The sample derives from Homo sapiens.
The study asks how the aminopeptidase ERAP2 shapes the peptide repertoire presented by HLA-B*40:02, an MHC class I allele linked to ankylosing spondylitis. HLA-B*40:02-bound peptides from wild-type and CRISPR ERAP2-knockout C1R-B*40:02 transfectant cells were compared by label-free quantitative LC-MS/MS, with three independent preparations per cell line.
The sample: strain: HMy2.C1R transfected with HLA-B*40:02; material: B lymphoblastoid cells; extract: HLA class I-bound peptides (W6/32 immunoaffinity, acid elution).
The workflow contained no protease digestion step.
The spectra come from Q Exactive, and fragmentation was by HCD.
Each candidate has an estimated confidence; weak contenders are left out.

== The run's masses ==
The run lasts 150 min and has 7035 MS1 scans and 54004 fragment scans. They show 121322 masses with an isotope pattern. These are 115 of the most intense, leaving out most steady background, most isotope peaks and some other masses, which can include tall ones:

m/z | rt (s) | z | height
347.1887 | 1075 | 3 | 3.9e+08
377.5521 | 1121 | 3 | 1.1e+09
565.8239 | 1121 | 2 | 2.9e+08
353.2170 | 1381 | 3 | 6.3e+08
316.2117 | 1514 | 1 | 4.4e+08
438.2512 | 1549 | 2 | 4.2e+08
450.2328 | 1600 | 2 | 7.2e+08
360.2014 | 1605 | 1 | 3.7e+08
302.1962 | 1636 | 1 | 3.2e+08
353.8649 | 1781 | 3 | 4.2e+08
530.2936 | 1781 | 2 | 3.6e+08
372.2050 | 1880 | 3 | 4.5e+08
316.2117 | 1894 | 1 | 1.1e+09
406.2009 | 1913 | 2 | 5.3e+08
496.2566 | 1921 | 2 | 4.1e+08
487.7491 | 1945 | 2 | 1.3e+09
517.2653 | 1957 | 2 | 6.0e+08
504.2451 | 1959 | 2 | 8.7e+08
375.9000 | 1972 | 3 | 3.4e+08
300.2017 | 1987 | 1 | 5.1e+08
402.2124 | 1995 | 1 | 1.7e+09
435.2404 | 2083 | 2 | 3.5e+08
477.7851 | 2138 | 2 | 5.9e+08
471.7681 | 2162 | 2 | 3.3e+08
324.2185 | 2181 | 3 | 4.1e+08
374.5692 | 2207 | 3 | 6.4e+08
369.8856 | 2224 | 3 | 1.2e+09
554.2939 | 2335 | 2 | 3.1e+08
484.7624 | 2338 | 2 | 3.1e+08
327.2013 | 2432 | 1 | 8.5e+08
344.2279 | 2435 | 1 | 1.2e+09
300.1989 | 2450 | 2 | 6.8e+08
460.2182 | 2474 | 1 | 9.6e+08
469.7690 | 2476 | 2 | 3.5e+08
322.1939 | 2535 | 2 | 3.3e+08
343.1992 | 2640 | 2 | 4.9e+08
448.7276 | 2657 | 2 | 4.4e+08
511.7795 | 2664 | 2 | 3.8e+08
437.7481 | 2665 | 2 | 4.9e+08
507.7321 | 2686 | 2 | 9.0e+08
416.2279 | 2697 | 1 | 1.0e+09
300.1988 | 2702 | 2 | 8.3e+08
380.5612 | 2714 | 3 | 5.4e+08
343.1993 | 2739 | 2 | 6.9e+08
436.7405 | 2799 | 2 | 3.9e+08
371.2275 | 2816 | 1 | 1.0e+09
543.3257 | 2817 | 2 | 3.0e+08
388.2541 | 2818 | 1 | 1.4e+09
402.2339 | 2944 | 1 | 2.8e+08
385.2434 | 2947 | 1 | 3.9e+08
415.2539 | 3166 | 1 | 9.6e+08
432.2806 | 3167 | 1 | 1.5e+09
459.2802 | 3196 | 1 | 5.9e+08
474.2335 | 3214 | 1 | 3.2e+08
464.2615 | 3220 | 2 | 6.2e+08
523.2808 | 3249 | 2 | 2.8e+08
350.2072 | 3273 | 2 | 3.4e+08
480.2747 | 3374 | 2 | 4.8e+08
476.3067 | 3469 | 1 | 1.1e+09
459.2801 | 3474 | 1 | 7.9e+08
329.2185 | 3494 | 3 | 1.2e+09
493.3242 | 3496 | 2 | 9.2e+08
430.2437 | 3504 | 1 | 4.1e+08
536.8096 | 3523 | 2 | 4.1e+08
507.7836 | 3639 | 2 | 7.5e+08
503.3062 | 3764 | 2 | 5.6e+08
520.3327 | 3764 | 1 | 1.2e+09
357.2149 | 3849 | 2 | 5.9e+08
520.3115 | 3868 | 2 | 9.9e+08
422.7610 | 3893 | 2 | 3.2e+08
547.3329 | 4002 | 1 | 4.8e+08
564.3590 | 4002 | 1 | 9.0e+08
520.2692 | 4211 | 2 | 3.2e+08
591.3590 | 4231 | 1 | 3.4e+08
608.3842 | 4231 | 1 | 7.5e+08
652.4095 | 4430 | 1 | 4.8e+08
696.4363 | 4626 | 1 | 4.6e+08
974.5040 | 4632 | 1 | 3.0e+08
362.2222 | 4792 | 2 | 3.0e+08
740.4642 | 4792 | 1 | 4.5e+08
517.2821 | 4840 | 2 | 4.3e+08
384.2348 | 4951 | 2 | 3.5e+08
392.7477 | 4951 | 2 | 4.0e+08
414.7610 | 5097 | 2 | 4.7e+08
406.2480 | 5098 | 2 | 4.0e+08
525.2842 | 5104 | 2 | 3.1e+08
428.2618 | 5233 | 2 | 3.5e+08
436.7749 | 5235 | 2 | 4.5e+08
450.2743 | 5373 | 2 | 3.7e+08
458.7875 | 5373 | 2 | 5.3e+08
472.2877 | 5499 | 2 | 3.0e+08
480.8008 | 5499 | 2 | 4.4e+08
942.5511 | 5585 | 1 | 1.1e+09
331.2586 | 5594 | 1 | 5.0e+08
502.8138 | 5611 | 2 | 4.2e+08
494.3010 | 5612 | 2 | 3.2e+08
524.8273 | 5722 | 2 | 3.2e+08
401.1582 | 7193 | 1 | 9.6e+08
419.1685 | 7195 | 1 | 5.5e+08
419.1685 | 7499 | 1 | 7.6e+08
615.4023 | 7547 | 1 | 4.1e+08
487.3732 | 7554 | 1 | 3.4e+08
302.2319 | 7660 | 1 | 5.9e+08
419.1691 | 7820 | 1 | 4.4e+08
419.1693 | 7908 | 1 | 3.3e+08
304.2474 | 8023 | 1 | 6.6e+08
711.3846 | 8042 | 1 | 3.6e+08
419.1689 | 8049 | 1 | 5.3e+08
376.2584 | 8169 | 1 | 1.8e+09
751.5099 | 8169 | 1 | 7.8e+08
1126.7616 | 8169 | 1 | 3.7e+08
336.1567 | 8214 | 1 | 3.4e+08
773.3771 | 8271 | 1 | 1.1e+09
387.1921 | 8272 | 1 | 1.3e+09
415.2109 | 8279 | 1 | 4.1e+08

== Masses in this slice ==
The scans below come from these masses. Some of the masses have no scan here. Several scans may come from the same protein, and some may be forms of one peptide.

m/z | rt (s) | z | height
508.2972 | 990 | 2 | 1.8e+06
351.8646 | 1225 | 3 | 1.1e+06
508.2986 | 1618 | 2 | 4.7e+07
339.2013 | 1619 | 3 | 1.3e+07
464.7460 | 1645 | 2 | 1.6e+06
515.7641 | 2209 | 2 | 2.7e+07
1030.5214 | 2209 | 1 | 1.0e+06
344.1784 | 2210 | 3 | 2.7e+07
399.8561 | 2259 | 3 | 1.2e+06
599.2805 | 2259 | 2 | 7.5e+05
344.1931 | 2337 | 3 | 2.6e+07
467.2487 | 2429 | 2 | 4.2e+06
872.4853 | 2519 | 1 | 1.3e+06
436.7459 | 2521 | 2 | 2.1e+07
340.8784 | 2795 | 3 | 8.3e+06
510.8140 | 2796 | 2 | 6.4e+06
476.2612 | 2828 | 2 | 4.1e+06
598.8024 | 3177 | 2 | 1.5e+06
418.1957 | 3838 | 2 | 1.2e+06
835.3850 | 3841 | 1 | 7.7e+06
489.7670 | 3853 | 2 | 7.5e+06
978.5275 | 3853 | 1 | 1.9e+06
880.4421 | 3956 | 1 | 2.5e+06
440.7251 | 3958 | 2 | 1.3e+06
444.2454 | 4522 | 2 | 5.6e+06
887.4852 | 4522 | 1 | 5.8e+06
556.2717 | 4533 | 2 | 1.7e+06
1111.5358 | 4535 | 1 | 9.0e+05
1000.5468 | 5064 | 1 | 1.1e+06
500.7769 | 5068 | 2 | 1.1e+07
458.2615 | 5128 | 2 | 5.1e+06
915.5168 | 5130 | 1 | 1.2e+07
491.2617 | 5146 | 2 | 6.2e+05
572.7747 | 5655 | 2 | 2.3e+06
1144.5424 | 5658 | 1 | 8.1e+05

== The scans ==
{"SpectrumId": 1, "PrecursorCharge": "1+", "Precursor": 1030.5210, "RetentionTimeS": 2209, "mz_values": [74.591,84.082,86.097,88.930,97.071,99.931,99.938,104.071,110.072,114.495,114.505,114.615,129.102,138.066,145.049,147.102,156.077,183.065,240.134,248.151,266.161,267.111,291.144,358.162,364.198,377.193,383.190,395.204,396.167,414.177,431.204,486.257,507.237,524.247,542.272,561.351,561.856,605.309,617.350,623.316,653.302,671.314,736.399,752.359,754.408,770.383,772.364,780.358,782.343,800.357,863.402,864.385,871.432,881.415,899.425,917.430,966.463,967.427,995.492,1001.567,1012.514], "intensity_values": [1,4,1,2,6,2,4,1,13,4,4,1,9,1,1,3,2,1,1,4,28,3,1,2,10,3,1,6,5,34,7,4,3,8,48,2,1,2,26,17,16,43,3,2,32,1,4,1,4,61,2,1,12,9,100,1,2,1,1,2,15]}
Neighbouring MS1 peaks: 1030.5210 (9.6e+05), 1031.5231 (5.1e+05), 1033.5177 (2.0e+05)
Fragment assignments:
- 617.350: y5
- 754.408: y6
- 414.177: b3
- 542.272: b4
- 671.314: b5
- 800.357: b6
- 899.425: b7
- 736.399: y6-18
- 653.302: b5-18
- 782.343: b6-18
- 881.415: b7-18
- 772.364: a6
- 871.432: a7
- 1012.514: precursor-18
- 266.161: internal HK
- 267.111: internal EH
- 358.162: internal EEV
- 377.193: internal EHK-18
- 395.204: internal EHK
- 486.257: internal KEEV
- 524.247: internal EHKE
- 84.082: imm(K-17)
- 86.097: imm(L/I)
- 110.072: imm(H)
Proposed peptide: FEHKEEVL [99%]
From: Guanine nucleotide-binding protein-like 3-like protein (GNL3L, Q9NVN8)

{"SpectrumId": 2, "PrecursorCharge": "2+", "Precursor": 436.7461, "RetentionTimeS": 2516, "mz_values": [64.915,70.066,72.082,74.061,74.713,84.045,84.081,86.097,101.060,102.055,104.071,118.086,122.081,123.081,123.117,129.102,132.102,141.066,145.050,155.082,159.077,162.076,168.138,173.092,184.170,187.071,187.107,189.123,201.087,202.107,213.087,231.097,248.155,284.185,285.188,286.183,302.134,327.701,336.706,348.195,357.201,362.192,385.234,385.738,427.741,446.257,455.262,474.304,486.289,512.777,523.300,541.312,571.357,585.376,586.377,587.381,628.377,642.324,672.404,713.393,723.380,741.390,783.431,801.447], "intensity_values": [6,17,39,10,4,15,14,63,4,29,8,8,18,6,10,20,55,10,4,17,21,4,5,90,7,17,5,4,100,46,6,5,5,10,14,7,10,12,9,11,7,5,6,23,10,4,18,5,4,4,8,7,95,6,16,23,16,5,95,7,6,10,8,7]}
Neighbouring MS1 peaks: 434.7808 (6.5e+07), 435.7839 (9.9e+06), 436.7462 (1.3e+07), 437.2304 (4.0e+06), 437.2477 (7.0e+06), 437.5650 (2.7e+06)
Fragment assignments:
- 132.102: y1
- 474.304: y4
- 571.357: y5
- 286.183: y5^2
- 672.404: y6
- 336.706: y6^2
- 801.447: y7
- 201.087: b2
- 302.134: b3
- 642.324: b6
- 741.390: b7
- 327.701: y6-18^2
- 783.431: y7-18
- 723.380: b7-18
- 362.192: b7-18^2
- 173.092: a2
- 713.393: a7
- 427.741: precursor-18^2
- 187.107: internal SV
- 213.087: internal ET-18
- 231.097: internal ET
- 70.066: imm(P)
- 72.082: imm(V)
- 74.061: imm(T)
- 84.045: imm(E-18)
- 86.097: imm(L/I)
- 102.055: imm(E)
Proposed peptide: AETPRSVL [99%]
From: AP-1 complex subunit sigma-2 (AP1S2, P56377)

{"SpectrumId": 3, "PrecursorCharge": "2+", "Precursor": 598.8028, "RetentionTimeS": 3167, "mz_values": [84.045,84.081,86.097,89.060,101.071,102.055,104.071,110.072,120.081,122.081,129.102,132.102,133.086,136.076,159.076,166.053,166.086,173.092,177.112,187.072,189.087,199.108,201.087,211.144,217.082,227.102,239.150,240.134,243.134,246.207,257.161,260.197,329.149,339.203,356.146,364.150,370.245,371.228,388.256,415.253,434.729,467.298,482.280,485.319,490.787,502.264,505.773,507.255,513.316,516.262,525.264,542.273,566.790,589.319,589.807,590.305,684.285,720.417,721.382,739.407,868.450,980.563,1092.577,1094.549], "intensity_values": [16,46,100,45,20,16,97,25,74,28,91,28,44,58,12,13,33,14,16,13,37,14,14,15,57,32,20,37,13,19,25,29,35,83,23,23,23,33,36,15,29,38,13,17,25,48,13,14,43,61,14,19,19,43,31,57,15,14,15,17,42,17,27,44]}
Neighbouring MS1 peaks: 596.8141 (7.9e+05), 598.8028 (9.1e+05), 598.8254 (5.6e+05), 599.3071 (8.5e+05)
Fragment assignments:
- 166.086: y1
- 329.149: y2
- 684.285: y5
- 513.316: b4
- 257.161: b4^2
- 739.407: b6
- 868.450: b7
- 434.729: b7^2
- 516.262: b8^2
- 507.255: b8-18^2
- 485.319: a4
- 356.146: internal PEE
- 84.045: imm(E-18)
- 84.081: imm(K-17)
- 102.055: imm(E)
- 120.081: imm(F)
- 136.076: imm(Y)
Proposed peptide: REKVPEEYF [98%]
From: Cyclin-Y-like protein 1 (CCNYL1, Q8N7R7)

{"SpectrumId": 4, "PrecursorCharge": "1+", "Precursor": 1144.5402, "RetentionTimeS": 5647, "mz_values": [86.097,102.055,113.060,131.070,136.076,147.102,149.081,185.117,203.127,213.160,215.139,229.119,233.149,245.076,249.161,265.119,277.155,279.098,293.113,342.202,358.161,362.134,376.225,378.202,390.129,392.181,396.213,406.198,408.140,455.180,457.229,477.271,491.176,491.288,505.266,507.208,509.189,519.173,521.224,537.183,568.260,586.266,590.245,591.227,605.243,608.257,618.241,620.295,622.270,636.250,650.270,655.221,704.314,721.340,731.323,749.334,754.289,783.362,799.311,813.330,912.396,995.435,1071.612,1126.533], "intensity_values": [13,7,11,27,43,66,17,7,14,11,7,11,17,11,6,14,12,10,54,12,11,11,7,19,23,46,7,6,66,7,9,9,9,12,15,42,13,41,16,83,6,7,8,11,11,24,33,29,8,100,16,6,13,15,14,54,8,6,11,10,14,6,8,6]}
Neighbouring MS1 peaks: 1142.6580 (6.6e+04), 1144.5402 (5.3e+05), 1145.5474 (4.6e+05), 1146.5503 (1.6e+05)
Fragment assignments:
- 233.149: y2
- 396.213: y3
- 245.076: b2
- 408.140: b3
- 537.183: b4
- 636.250: b5
- 749.334: b6
- 912.396: b7
- 215.139: y2-18
- 378.202: y3-18
- 491.288: y4-18
- 519.173: b4-18
- 618.241: b5-18
- 731.323: b6-18
- 995.435: b8-18
- 102.055: a1
- 509.189: a4
- 608.257: a5
- 721.340: a6
- 1126.533: precursor-18
- 213.160: internal VL
- 229.119: internal EV
- 249.161: internal LY-28
- 265.119: internal YT
- 277.155: internal LY
- 279.098: internal DY
- 293.113: internal YE
- 342.202: internal EVL
- 376.225: internal VLY
- 392.181: internal YEV
- 477.271: internal VLYT
- 505.266: internal YEVL
- 507.208: internal DYEV
- 86.097: imm(L/I)
- 136.076: imm(Y)
Proposed peptide: EDYEVLYTI [99%]
From: Serine/threonine-protein kinase Nek2 (NEK2, P51955)

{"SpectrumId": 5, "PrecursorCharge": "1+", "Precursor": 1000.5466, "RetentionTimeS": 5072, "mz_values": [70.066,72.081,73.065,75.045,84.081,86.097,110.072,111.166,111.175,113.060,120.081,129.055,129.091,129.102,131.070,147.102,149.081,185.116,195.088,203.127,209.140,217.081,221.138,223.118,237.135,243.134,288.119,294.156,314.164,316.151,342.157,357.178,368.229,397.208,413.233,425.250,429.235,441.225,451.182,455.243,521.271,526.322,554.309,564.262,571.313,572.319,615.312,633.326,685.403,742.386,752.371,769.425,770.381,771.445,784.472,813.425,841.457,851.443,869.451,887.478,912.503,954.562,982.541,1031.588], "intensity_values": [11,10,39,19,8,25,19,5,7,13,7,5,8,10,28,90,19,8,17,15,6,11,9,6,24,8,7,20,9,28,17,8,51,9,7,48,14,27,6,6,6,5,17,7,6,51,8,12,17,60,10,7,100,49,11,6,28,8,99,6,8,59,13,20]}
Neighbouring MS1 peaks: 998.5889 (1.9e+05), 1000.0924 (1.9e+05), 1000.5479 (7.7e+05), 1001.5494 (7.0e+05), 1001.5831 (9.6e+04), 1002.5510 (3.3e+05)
Fragment assignments:
- 368.229: y3
- 425.250: y4
- 572.319: y5
- 685.403: y6
- 784.472: y7
- 217.081: b2
- 316.151: b3
- 429.235: b4
- 633.326: b6
- 770.381: b7
- 869.451: b8
- 615.312: b6-18
- 752.371: b7-18
- 851.443: b8-18
- 742.386: a7
- 841.457: a8
- 982.541: precursor-18
- 195.088: internal GH
- 209.140: internal HV-28
- 237.135: internal HV
- 294.156: internal GHV
- 342.157: internal FGH
- 441.225: internal FGHV
- 455.243: internal IFGH
- 72.081: imm(V)
- 86.097: imm(L/I)
- 110.072: imm(H)
- 120.081: imm(F)
Proposed peptide: SEVIFGHVL [99%]
From: Acetyl-CoA acetyltransferase, cytosolic (ACAT2, Q9BWD1)

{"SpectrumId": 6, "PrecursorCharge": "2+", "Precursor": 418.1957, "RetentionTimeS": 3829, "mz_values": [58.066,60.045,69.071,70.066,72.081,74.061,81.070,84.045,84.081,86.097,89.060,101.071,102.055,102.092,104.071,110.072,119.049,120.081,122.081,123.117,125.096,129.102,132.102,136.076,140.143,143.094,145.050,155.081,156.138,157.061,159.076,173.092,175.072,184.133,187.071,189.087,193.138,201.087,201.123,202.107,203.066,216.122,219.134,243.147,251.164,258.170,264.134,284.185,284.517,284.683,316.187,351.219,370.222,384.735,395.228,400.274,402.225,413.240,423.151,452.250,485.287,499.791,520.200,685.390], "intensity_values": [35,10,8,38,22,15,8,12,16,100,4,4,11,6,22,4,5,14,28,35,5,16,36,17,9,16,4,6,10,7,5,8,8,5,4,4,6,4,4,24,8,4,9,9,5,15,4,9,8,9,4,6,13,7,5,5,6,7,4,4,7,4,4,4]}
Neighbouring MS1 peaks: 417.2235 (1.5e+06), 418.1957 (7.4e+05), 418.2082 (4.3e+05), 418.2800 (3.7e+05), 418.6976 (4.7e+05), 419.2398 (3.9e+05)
Fragment assignments:
- 132.102: y1
- 219.134: y2
- 316.187: y3
- 413.240: y4
- 203.066: b2
- 423.151: b4
- 520.200: b5
- 201.123: y2-18
- 395.228: y4-18
- 452.250: y5-18
- 60.045: a1
- 175.072: a2
- 70.066: imm(P)
- 86.097: imm(L/I)
- 136.076: imm(Y)
Proposed peptide: SDYGPPSL [98%]
From: Cyclin-dependent kinase 2-associated protein 1 (CDK2AP1, O14519)

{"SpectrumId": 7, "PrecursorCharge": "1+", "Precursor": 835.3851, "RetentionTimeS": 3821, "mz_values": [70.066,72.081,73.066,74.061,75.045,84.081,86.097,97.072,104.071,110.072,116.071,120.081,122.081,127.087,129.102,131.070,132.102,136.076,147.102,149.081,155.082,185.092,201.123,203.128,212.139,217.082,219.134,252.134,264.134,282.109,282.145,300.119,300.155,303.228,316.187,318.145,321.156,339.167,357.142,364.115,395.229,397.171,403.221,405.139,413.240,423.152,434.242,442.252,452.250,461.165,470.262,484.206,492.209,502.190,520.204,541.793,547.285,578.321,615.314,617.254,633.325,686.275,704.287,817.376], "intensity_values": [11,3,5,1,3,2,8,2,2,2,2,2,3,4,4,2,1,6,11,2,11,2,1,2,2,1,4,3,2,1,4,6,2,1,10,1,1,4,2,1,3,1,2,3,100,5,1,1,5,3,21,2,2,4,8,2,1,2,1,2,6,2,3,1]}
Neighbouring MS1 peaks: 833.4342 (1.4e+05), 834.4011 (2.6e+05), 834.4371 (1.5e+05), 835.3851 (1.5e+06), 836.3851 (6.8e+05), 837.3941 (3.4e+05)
The same neutral mass as scan 6, at another charge and at about the same time. The peaks in common include scan 6's b4, b5, y1, y2, y3 and y4.
Fragment assignments:
- 132.102: y1
- 219.134: y2
- 316.187: y3
- 413.240: y4
- 470.262: y5
- 633.325: y6
- 423.152: b4
- 520.204: b5
- 617.254: b6
- 704.287: b7
- 201.123: y2-18
- 395.229: y4-18
- 452.250: y5-18
- 615.314: y6-18
- 405.139: b4-18
- 502.190: b5-18
- 686.275: b7-18
- 492.209: a5
- 817.376: precursor-18
- 127.087: internal GP-28
- 155.082: internal GP
- 185.092: internal PS
- 252.134: internal GPP
- 264.134: internal PPS-18
- 282.145: internal PPS
- 318.145: internal YGP
- 339.167: internal GPPS
- 70.066: imm(P)
- 86.097: imm(L/I)
- 136.076: imm(Y)
Proposed peptide: SDYGPPSL [99%]
From: Cyclin-dependent kinase 2-associated protein 1 (CDK2AP1, O14519)

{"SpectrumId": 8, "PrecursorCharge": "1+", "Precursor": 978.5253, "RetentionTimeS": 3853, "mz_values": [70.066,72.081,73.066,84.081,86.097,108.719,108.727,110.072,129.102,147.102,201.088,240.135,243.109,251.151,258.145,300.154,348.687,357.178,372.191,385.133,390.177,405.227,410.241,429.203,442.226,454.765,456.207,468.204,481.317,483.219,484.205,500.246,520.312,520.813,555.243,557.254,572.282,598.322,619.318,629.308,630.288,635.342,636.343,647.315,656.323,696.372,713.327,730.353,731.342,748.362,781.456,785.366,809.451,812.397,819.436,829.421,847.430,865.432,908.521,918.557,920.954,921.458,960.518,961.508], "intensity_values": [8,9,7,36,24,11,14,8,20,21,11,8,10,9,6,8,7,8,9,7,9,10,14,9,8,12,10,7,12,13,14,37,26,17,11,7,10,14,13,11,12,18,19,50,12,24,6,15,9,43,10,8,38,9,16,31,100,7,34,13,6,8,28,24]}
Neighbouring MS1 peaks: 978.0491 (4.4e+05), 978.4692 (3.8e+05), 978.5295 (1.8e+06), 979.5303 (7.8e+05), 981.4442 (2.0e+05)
Fragment assignments:
- 258.145: b2
- 372.191: b3
- 500.246: b5
- 647.315: b6
- 748.362: b7
- 847.430: b8
- 483.219: b5-17
- 629.308: b6-18
- 630.288: b6-17
- 730.353: b7-18
- 731.342: b7-17
- 829.421: b8-18
- 619.318: a6
- 819.436: a8
- 960.518: precursor-18
- 243.109: internal NGA
- 390.177: internal NGAF
- 72.081: imm(V)
- 84.081: imm(K-17)
- 86.097: imm(L/I)
Proposed peptide: KENGAFTVL [99%]
From: Isoleucine--tRNA ligase, cytoplasmic (IARS1, P41252)

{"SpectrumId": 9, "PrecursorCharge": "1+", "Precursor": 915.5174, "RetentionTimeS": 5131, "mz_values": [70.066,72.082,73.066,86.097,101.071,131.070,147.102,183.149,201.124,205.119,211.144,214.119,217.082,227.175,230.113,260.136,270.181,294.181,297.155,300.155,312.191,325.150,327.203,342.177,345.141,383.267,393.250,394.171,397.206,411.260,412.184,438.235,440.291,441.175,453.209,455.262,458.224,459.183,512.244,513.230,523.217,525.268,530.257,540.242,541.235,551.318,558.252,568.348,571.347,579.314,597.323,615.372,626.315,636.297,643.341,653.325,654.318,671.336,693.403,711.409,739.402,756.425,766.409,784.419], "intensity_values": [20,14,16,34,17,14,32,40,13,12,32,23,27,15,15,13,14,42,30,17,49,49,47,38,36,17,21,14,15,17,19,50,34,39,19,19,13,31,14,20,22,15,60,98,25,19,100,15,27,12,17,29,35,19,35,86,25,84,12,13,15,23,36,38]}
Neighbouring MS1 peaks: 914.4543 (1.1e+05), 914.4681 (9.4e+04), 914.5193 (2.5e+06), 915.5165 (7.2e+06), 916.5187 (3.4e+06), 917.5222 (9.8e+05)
Fragment assignments:
- 217.082: b2
- 345.141: b3
- 459.183: b5
- 558.252: b6
- 671.336: b7
- 784.419: b8
- 227.175: y2-18
- 441.175: b5-18
- 540.242: b6-18
- 653.325: b7-18
- 766.409: b8-18
- 530.257: a6
- 643.341: a7
- 756.425: a8
- 214.119: internal GGV
- 270.181: internal GVL
- 327.203: internal GGVL
- 342.177: internal QGGV
- 383.267: internal GVLL
- 72.082: imm(V)
- 86.097: imm(L/I)
- 101.071: imm(Q)
Proposed peptide: SEQGGVLLL [99%]
From: Isoleucine--tRNA ligase, cytoplasmic (IARS1, P41252)

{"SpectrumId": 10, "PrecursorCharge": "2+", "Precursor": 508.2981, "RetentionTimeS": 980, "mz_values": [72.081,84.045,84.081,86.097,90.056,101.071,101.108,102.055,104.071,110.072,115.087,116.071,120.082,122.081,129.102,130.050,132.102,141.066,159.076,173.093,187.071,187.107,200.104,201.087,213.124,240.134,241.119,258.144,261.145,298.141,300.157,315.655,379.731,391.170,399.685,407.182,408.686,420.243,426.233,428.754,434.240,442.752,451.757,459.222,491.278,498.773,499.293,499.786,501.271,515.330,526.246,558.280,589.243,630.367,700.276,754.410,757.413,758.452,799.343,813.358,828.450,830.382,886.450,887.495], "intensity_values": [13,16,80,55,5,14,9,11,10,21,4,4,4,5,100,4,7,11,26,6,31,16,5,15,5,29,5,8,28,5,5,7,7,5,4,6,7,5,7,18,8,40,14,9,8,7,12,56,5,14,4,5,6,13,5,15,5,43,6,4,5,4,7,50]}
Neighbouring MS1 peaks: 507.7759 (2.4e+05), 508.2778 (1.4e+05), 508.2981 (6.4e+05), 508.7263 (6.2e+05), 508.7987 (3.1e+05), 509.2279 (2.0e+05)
Fragment assignments:
- 132.102: y1
- 515.330: y4
- 758.452: y6
- 379.731: y6^2
- 887.495: y7
- 258.144: b2
- 501.271: b4
- 442.752: b7^2
- 240.134: b2-18
- 241.119: b2-17
- 434.240: b7-17^2
- 101.108: a1
- 499.293: precursor-18^2
- 499.786: precursor-17^2
- 72.081: imm(V)
- 84.045: imm(E-18)
- 84.081: imm(K-17)
- 86.097: imm(L/I)
- 101.071: imm(Q)
- 102.055: imm(E)
Proposed peptide: KEKDRQVL [65%] / KEKDVQRL [35%]
More than one sequence is compatible with the scan.
From: Squalene synthase (FDFT1, P37268), if the peptide is right

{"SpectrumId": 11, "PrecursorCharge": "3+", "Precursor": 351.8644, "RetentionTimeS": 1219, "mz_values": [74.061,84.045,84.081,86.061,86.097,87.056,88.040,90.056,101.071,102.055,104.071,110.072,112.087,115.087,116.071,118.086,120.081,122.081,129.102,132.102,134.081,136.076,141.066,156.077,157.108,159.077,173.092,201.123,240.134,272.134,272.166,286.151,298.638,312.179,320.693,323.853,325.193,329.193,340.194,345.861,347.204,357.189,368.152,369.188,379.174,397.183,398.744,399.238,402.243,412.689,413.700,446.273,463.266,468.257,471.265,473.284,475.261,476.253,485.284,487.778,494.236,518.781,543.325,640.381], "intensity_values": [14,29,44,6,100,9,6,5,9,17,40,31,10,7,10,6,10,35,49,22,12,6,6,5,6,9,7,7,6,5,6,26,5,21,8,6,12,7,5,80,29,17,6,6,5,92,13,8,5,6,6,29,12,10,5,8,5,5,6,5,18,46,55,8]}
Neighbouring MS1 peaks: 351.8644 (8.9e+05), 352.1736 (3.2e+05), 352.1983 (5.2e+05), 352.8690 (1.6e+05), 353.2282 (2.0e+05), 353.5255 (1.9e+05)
Fragment assignments:
- 347.204: y3
- 446.273: y4
- 543.325: y5
- 272.166: y5^2
- 640.381: y6
- 320.693: y6^2
- 398.744: y7^2
- 463.266: y8^2
- 102.055: y1-18
- 173.092: y2-18
- 329.193: y3-18
- 312.179: y6-17^2
- 397.183: b3-17
- 494.236: b4-17
- 101.071: a1
- 345.861: precursor-18^3
- 74.061: imm(T)
- 84.045: imm(E-18)
- 112.087: imm(R-17)
Proposed peptide: QERPPVRAT [99%]
From: Cyclic GMP-AMP synthase (CGAS, Q8N884)

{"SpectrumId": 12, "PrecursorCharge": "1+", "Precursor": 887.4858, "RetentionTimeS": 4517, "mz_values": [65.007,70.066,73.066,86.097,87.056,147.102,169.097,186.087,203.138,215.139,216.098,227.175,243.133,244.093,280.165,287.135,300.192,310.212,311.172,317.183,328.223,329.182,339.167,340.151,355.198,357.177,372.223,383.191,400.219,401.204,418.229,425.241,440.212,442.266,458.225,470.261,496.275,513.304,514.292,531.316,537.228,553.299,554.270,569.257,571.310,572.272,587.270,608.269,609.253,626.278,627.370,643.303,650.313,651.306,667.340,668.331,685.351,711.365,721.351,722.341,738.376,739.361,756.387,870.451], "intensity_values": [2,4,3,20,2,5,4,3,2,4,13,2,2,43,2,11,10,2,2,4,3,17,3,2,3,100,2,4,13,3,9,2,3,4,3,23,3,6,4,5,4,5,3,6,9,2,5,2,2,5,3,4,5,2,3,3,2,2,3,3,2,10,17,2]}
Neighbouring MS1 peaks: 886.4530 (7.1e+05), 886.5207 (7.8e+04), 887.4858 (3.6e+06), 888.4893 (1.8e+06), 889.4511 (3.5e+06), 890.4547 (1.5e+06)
Fragment assignments:
- 203.138: y2
- 317.183: y3
- 418.229: y4
- 531.316: y5
- 244.093: b2
- 357.177: b3
- 470.261: b4
- 571.310: b5
- 685.351: b6
- 756.387: b7
- 400.219: y4-18
- 401.204: y4-17
- 513.304: y5-18
- 514.292: y5-17
- 627.370: y6-17
- 553.299: b5-18
- 667.340: b6-18
- 668.331: b6-17
- 738.376: b7-18
- 739.361: b7-17
- 87.056: a1
- 216.098: a2
- 329.182: a3
- 442.266: a4
- 870.451: precursor-17
- 186.087: internal NA
- 215.139: internal IT
- 227.175: internal LI
- 243.133: internal EL
- 287.135: internal TNA
- 310.212: internal LIT-18
- 328.223: internal LIT
- 86.097: imm(L/I)
Proposed peptide: NELITNAL [99%]
From: Squalene synthase (FDFT1, P37268)

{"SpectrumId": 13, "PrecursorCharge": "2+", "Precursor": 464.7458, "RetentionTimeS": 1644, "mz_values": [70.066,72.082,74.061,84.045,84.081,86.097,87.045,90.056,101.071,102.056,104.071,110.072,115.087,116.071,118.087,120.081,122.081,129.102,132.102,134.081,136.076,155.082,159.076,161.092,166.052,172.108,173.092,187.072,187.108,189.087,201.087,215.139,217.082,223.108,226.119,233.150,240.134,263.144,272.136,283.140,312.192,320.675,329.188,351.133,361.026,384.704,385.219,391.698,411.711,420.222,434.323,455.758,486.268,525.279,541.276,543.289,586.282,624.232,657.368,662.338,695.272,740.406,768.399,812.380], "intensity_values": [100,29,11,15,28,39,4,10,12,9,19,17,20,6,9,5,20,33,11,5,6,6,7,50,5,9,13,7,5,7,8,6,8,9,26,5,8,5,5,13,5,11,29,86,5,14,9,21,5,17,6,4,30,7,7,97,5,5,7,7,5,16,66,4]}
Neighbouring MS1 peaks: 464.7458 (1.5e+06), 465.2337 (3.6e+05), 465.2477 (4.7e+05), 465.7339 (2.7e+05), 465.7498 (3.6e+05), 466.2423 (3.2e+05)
Fragment assignments:
- 90.056: y1
- 161.092: y2
- 272.136: b2
- 385.219: b3
- 486.268: b4
- 543.289: b5
- 320.675: b6^2
- 768.399: b7
- 384.704: b7^2
- 420.222: b8^2
- 525.279: b5-18
- 263.144: b5-18^2
- 411.711: b8-17^2
- 740.406: a7
- 155.082: internal GP
- 159.076: internal TG
- 215.139: internal IT
- 226.119: internal PQ
- 283.140: internal GPQ
- 70.066: imm(P)
- 74.061: imm(T)
- 84.045: imm(Q-17)
- 86.097: imm(L/I)
- 101.071: imm(Q)
Proposed peptide: RDITGPQAA [99%]
From: Lck-interacting transmembrane adapter 1 (LIME1, Q9H400)

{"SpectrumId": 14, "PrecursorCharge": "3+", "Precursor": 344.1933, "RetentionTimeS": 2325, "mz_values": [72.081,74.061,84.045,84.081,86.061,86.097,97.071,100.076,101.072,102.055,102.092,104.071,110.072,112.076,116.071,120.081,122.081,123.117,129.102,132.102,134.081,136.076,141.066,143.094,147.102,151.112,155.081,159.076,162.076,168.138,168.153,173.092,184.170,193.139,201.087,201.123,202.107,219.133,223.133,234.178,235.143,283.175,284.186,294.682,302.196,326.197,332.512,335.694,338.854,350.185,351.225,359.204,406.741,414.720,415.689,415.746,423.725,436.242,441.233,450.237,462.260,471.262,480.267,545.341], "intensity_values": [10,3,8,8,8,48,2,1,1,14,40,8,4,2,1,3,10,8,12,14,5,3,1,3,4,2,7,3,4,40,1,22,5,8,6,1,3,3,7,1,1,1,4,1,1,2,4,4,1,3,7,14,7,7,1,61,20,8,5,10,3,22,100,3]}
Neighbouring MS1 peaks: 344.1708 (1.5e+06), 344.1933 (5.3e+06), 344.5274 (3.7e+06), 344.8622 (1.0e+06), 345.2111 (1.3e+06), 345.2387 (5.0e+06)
Fragment assignments:
- 132.102: y1
- 219.133: y2
- 545.341: y5
- 351.225: y6^2
- 415.746: y7^2
- 480.267: y8^2
- 201.087: b2
- 350.185: b6^2
- 450.237: b8^2
- 201.123: y2-18
- 406.741: y7-18^2
- 471.262: y8-18^2
- 441.233: b8-18^2
- 173.092: a2
- 84.045: imm(E-18)
- 86.097: imm(L/I)
- 102.055: imm(E)
Proposed peptide: AEERGRLSL [99%]
From: Uncharacterized protein KIAA0930 (KIAA0930, Q6ICG6)

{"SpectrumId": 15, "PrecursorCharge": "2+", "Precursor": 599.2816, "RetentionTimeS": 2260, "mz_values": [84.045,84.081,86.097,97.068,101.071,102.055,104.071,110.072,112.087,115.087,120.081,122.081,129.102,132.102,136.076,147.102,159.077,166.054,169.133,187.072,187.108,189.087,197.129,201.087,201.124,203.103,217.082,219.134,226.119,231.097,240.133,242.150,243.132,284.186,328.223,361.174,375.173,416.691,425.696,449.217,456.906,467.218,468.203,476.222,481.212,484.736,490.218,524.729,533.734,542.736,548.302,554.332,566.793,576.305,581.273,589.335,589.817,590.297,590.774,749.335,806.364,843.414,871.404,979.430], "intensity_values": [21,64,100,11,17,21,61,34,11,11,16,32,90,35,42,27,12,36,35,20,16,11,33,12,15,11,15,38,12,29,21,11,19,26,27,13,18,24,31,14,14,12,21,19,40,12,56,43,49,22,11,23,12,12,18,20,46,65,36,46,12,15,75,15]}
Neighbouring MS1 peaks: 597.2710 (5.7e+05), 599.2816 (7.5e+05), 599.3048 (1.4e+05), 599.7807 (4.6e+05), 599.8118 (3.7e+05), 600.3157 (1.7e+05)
Fragment assignments:
- 132.102: y1
- 219.134: y2
- 449.217: b3
- 749.335: b5
- 375.173: b5^2
- 425.696: b6^2
- 979.430: b7
- 490.218: b7^2
- 533.734: b8^2
- 201.124: y2-18
- 416.691: b6-18^2
- 481.212: b7-18^2
- 524.729: b8-18^2
- 590.774: precursor-17^2
- 84.045: imm(E-18)
- 86.097: imm(L/I)
- 102.055: imm(E)
- 110.072: imm(H)
- 112.087: imm(R-17)
- 136.076: imm(Y)
Proposed peptide: YERYHTESL [99%]
From: Protein HEXIM1 (HEXIM1, O94992)

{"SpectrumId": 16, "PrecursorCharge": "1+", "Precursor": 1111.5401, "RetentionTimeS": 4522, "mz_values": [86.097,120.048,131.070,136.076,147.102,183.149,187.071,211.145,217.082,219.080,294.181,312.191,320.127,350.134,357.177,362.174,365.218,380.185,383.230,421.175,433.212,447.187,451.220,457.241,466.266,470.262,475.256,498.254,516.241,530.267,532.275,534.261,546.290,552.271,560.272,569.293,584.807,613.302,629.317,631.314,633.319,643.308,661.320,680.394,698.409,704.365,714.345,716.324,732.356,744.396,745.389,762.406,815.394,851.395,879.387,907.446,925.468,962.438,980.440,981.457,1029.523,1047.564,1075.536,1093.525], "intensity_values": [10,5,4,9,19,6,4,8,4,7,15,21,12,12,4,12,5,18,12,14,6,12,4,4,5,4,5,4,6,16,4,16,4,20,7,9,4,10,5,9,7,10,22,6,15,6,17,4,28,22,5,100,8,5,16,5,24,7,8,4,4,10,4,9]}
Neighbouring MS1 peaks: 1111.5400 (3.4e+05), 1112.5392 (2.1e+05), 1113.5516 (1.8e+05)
Fragment assignments:
- 380.185: y3
- 451.220: y4
- 552.271: y5
- 762.406: y7
- 925.468: y8
- 187.071: b2
- 350.134: b3
- 447.187: b4
- 560.272: b5
- 661.320: b6
- 732.356: b7
- 879.387: b8
- 980.440: b9
- 362.174: y3-18
- 433.212: y4-18
- 534.261: y5-18
- 698.409: y7-64
- 744.396: y7-18
- 643.308: b6-18
- 714.345: b7-18
- 815.394: b8-64
- 532.275: a5
- 633.319: a6
- 704.365: a7
- 851.395: a8
- 1093.525: precursor-18
- 183.149: internal PL-28
- 211.145: internal PL
- 219.080: internal AM(ox)
- 294.181: internal PLT-18
- 312.191: internal PLT
- 320.127: internal TAM(ox)
- 383.230: internal PLTA
- 421.175: internal TAM(ox)T
- 475.256: internal YPLT
- 530.267: internal PLTAM(ox)
- 631.314: internal PLTAM(ox)T
- 86.097: imm(L/I)
- 136.076: imm(Y)
Proposed peptide: GEYPLTAM(ox)TL [99%]
From: WD repeat-containing protein 74 (WDR74, Q6RFH5)

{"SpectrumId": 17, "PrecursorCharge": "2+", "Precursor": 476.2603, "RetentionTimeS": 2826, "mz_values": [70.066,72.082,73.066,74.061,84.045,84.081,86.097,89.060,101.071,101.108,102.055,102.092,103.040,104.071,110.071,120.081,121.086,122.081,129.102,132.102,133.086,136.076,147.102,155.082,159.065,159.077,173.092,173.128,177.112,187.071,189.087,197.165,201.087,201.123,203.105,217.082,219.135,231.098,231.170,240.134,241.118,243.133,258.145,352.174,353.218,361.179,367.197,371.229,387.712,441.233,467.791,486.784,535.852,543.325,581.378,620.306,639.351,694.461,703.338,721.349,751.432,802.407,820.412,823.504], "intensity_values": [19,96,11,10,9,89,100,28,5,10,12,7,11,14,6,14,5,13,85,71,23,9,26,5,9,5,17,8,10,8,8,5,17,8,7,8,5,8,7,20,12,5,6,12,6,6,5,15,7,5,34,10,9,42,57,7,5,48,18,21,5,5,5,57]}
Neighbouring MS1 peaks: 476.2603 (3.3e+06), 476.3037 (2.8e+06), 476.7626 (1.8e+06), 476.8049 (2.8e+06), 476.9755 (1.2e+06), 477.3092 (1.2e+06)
Fragment assignments:
- 132.102: y1
- 231.170: y2
- 751.432: y6
- 201.087: b2
- 620.306: b5
- 721.349: b6
- 361.179: b6^2
- 820.412: b7
- 703.338: b6-18
- 352.174: b6-18^2
- 802.407: b7-18
- 173.092: a2
- 72.082: imm(V)
- 74.061: imm(T)
- 84.045: imm(E-18)
- 84.081: imm(K-17)
- 86.097: imm(L/I)
- 101.071: imm(Q)
- 101.108: imm(K)
- 102.055: imm(E)
- 136.076: imm(Y)
Proposed peptide: AEKYQTVI [95%]
From: Squalene synthase (FDFT1, P37268)
Further peaks fit a co-eluting peptide: KELPRPVL/2 at m/z 476.30, with b2 258.145, b3 371.229, y5 581.378, y6 694.461, y7 823.504

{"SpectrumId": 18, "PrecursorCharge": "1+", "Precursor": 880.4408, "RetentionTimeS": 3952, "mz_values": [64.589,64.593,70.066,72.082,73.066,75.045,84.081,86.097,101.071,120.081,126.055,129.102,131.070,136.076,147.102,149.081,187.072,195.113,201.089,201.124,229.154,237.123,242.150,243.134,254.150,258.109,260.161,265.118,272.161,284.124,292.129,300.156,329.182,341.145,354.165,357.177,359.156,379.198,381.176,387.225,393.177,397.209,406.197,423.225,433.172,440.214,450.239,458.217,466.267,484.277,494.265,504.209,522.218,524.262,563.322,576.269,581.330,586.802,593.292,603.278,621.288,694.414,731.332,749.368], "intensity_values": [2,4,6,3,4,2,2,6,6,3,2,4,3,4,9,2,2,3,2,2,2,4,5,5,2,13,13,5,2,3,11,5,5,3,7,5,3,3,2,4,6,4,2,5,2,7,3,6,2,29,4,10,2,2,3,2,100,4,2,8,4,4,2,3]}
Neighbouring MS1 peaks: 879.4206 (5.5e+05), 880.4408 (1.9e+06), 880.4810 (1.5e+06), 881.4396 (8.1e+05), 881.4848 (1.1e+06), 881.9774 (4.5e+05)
Fragment assignments:
- 260.161: y2
- 423.225: y3
- 187.072: b2
- 258.109: b3
- 357.177: b4
- 621.288: b6
- 242.150: y2-18
- 440.214: b5-18
- 603.278: b6-18
- 731.332: b7-18
- 329.182: a4
- 593.292: a6
- 254.150: internal AVT-18
- 272.161: internal AVT
- 393.177: internal TYQ
- 72.082: imm(V)
- 86.097: imm(L/I)
- 101.071: imm(Q)
- 136.076: imm(Y)
Proposed peptide: ADAVTYQL [98%]
From: Proteasome subunit beta type-6 (PSMB6, P28072)
Further peaks fit a co-eluting peptide: ADLPPPSAL/1 at m/z 880.48, with b3 300.156, y4 387.225, b4 397.209, y5 484.277, b5 494.265, y6 581.330, y7 694.414

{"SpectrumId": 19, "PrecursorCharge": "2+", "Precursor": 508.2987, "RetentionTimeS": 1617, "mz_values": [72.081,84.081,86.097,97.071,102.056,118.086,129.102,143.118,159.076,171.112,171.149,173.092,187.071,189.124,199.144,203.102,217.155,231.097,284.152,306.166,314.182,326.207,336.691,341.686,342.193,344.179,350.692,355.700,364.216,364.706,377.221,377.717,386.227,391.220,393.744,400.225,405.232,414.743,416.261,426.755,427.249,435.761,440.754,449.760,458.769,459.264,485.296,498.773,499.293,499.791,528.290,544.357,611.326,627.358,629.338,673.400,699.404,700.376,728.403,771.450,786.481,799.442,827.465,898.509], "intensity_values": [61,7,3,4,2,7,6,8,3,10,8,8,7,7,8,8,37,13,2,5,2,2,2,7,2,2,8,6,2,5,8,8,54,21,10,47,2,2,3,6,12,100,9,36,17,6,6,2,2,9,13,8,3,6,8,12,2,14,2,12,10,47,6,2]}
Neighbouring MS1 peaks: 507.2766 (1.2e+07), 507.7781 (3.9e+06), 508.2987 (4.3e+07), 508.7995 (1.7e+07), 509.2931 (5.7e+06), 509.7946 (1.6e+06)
Fragment assignments:
- 118.086: y1
- 217.155: y2
- 528.290: b4
- 629.338: b5
- 700.376: b6
- 350.692: b6^2
- 799.442: b7
- 400.225: b7^2
- 898.509: b8
- 449.760: b8^2
- 199.144: y2-18
- 611.326: b5-18
- 306.166: b5-18^2
- 341.686: b6-18^2
- 391.220: b7-18^2
- 440.754: b8-18^2
- 771.450: a7
- 499.293: precursor-18^2
- 499.791: precursor-17^2
- 143.118: internal AV-28
- 171.112: internal AV
- 173.092: internal TA
- 72.081: imm(V)
- 84.081: imm(K-17)
- 102.056: imm(E)
Proposed peptide: RENKTAVVV [85%]
From: Large ribosomal subunit protein eL18 (RPL18, Q07020)

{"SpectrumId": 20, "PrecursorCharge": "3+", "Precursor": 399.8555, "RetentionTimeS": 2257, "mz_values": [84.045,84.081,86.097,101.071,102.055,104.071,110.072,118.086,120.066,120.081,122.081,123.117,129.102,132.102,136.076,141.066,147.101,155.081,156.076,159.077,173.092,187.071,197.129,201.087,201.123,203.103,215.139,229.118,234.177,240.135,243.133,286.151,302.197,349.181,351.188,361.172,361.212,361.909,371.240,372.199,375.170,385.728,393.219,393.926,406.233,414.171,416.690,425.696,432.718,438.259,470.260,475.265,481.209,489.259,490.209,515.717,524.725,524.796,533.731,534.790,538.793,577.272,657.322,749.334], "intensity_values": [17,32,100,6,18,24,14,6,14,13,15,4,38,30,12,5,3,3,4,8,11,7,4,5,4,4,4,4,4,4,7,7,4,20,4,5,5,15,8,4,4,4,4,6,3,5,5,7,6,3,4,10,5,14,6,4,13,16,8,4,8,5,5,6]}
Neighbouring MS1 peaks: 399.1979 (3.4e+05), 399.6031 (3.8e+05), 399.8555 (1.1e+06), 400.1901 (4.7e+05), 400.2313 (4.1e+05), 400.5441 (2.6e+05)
The same neutral mass as scan 15, in a different charge state and at about the same time. Recurring here: that scan's b5, b5^2, b6^2, b7^2, b8^2 and y1.
Fragment assignments:
- 132.102: y1
- 749.334: b5
- 375.170: b5^2
- 425.696: b6^2
- 490.209: b7^2
- 533.731: b8^2
- 201.123: y2-18
- 416.690: b6-18^2
- 481.209: b7-18^2
- 524.725: b8-18^2
- 84.045: imm(E-18)
- 86.097: imm(L/I)
- 102.055: imm(E)
- 110.072: imm(H)
- 136.076: imm(Y)
Proposed peptide: YERYHTESL [85%]
From: Protein HEXIM1 (HEXIM1, O94992)

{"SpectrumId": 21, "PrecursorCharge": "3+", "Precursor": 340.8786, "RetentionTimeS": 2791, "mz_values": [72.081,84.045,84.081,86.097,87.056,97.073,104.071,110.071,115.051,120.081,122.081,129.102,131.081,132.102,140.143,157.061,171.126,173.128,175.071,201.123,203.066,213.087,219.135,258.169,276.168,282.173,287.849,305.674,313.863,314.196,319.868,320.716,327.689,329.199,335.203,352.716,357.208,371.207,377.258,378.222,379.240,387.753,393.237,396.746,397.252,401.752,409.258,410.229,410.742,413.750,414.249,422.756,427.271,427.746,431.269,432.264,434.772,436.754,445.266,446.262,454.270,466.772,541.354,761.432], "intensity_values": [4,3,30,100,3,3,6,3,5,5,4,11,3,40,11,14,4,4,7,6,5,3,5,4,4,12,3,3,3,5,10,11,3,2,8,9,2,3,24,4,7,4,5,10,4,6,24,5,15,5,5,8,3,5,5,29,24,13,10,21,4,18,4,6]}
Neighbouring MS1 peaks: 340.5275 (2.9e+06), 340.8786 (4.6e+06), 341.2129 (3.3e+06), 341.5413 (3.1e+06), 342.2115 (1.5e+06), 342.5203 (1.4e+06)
Fragment assignments:
- 132.102: y1
- 219.135: y2
- 414.249: b3
- 401.752: b6^2
- 445.266: b7^2
- 201.123: y2-18
- 393.237: b6-17^2
- 436.754: b7-17^2
- 335.203: precursor-17^3
- 84.045: imm(E-18)
- 84.081: imm(K-17)
- 86.097: imm(L/I)
- 120.081: imm(F)
Proposed peptide: KERKFLSL [85%]
From: Serine/threonine-protein kinase Nek2 (NEK2, P51955)

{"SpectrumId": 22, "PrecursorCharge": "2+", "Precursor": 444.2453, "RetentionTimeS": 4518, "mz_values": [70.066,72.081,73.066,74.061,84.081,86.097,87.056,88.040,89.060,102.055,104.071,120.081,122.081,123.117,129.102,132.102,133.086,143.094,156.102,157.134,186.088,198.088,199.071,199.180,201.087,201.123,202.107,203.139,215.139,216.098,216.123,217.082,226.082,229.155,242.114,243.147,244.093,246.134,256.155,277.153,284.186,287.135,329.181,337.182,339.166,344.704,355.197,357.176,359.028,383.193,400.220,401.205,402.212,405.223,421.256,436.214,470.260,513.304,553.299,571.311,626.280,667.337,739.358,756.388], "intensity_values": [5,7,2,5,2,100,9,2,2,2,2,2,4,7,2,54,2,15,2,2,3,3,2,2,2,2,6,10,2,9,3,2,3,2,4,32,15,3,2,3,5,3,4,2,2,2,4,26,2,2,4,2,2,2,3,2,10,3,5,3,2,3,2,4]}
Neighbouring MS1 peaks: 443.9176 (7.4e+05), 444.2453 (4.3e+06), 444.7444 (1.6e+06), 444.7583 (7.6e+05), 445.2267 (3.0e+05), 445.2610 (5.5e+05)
The same neutral mass as scan 12, at another charge and at about the same time. Shared peaks include scan 12's b2, b3, b4, b5, b7 and y2.
Fragment assignments:
- 132.102: y1
- 203.139: y2
- 244.093: b2
- 357.176: b3
- 470.260: b4
- 571.311: b5
- 756.388: b7
- 400.220: y4-18
- 401.205: y4-17
- 513.304: y5-18
- 226.082: b2-18
- 339.166: b3-18
- 553.299: b5-18
- 667.337: b6-18
- 739.358: b7-17
- 87.056: a1
- 216.098: a2
- 329.181: a3
- 186.088: internal NA
- 215.139: internal IT
- 287.135: internal TNA
- 74.061: imm(T)
- 86.097: imm(L/I)
- 102.055: imm(E)
Proposed peptide: NELITNAL [99%]
From: Squalene synthase (FDFT1, P37268)

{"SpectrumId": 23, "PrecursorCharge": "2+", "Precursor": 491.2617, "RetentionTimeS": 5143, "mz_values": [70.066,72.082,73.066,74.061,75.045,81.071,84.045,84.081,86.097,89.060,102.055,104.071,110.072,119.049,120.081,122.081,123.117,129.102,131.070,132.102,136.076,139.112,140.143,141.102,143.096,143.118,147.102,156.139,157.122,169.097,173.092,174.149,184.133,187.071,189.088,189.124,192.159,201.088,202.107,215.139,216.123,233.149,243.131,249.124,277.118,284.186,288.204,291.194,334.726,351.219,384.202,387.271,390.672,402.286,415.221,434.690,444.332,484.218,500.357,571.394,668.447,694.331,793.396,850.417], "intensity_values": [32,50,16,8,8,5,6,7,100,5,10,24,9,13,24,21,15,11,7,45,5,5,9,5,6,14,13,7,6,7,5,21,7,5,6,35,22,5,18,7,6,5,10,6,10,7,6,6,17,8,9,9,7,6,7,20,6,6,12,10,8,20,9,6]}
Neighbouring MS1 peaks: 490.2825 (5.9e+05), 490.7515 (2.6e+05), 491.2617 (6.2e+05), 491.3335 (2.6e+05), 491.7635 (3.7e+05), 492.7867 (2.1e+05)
Fragment assignments:
- 132.102: y1
- 189.124: y2
- 694.331: b6
- 793.396: b7
- 850.417: b8
- 72.082: imm(V)
- 84.045: imm(E-18)
- 86.097: imm(L/I)
- 102.055: imm(E)
- 110.072: imm(H)
Proposed peptide: HEWLAGVGL [90%]
From: Glycogen [starch] synthase, muscle (GYS1, P13807)

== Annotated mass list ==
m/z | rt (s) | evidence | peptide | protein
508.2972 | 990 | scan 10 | KEKDRQVL (uncertain) | FDFT1, if the peptide is right
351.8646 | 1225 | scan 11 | QERPPVRAT | CGAS
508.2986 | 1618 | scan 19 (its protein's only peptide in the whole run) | RENKTAVVV | RPL18 (rests on one peptide)
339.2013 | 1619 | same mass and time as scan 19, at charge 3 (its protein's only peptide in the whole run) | RENKTAVVV | RPL18 (rests on one peptide)
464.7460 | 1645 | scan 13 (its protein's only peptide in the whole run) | RDITGPQAA | LIME1 (rests on one peptide)
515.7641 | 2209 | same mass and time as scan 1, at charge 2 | FEHKEEVL | GNL3L
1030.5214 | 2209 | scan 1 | FEHKEEVL | GNL3L
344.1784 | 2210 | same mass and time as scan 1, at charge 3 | FEHKEEVL | GNL3L
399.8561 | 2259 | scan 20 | YERYHTESL | HEXIM1
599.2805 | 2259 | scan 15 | YERYHTESL | HEXIM1
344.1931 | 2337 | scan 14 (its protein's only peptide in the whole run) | AEERGRLSL | KIAA0930 (rests on one peptide)
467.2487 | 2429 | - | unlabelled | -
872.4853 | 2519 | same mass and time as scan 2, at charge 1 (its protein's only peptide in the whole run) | AETPRSVL | AP1S2 (rests on one peptide)
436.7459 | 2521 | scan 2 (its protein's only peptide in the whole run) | AETPRSVL | AP1S2 (rests on one peptide)
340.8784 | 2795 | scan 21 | KERKFLSL | NEK2
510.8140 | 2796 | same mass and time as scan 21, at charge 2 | KERKFLSL | NEK2
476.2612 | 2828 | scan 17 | AEKYQTVI | FDFT1
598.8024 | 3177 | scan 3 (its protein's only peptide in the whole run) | REKVPEEYF | CCNYL1 (rests on one peptide)
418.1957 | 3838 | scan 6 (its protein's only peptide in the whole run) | SDYGPPSL | CDK2AP1 (rests on one peptide)
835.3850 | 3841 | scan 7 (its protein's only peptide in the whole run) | SDYGPPSL | CDK2AP1 (rests on one peptide)
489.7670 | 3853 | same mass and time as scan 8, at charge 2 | KENGAFTVL | IARS1
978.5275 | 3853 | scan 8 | KENGAFTVL | IARS1
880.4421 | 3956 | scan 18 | ADAVTYQL | PSMB6
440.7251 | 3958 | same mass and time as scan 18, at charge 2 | ADAVTYQL | PSMB6
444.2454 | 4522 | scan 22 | NELITNAL | FDFT1
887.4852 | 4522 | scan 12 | NELITNAL | FDFT1
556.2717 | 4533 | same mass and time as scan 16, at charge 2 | GEYPLTAM(ox)TL | WDR74
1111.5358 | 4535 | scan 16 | GEYPLTAM(ox)TL | WDR74
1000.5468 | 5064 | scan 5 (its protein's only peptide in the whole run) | SEVIFGHVL | ACAT2 (rests on one peptide)
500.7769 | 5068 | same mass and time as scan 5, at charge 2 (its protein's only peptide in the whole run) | SEVIFGHVL | ACAT2 (rests on one peptide)
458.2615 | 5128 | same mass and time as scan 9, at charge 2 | SEQGGVLLL | IARS1
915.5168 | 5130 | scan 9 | SEQGGVLLL | IARS1
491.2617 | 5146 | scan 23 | HEWLAGVGL | GYS1
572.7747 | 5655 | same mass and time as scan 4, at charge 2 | EDYEVLYTI | NEK2
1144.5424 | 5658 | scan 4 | EDYEVLYTI | NEK2

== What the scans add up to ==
- Scans 4 and 21: 2 peptides of Serine/threonine-protein kinase Nek2 (NEK2, P51955). These scans cover residues 6-14 and 359-366 of its 445 residues.
- Scans 8 and 9: 2 peptides of Isoleucine--tRNA ligase, cytoplasmic (IARS1, P41252). These scans cover residues 300-308 and 1092-1100 of its 1262 residues.
- Scans 12, 17 and 22: 2 peptides of Squalene synthase (FDFT1, P37268). These scans cover residues 136-143 and 260-267 of its 417 residues. Scan 10 may belong here too.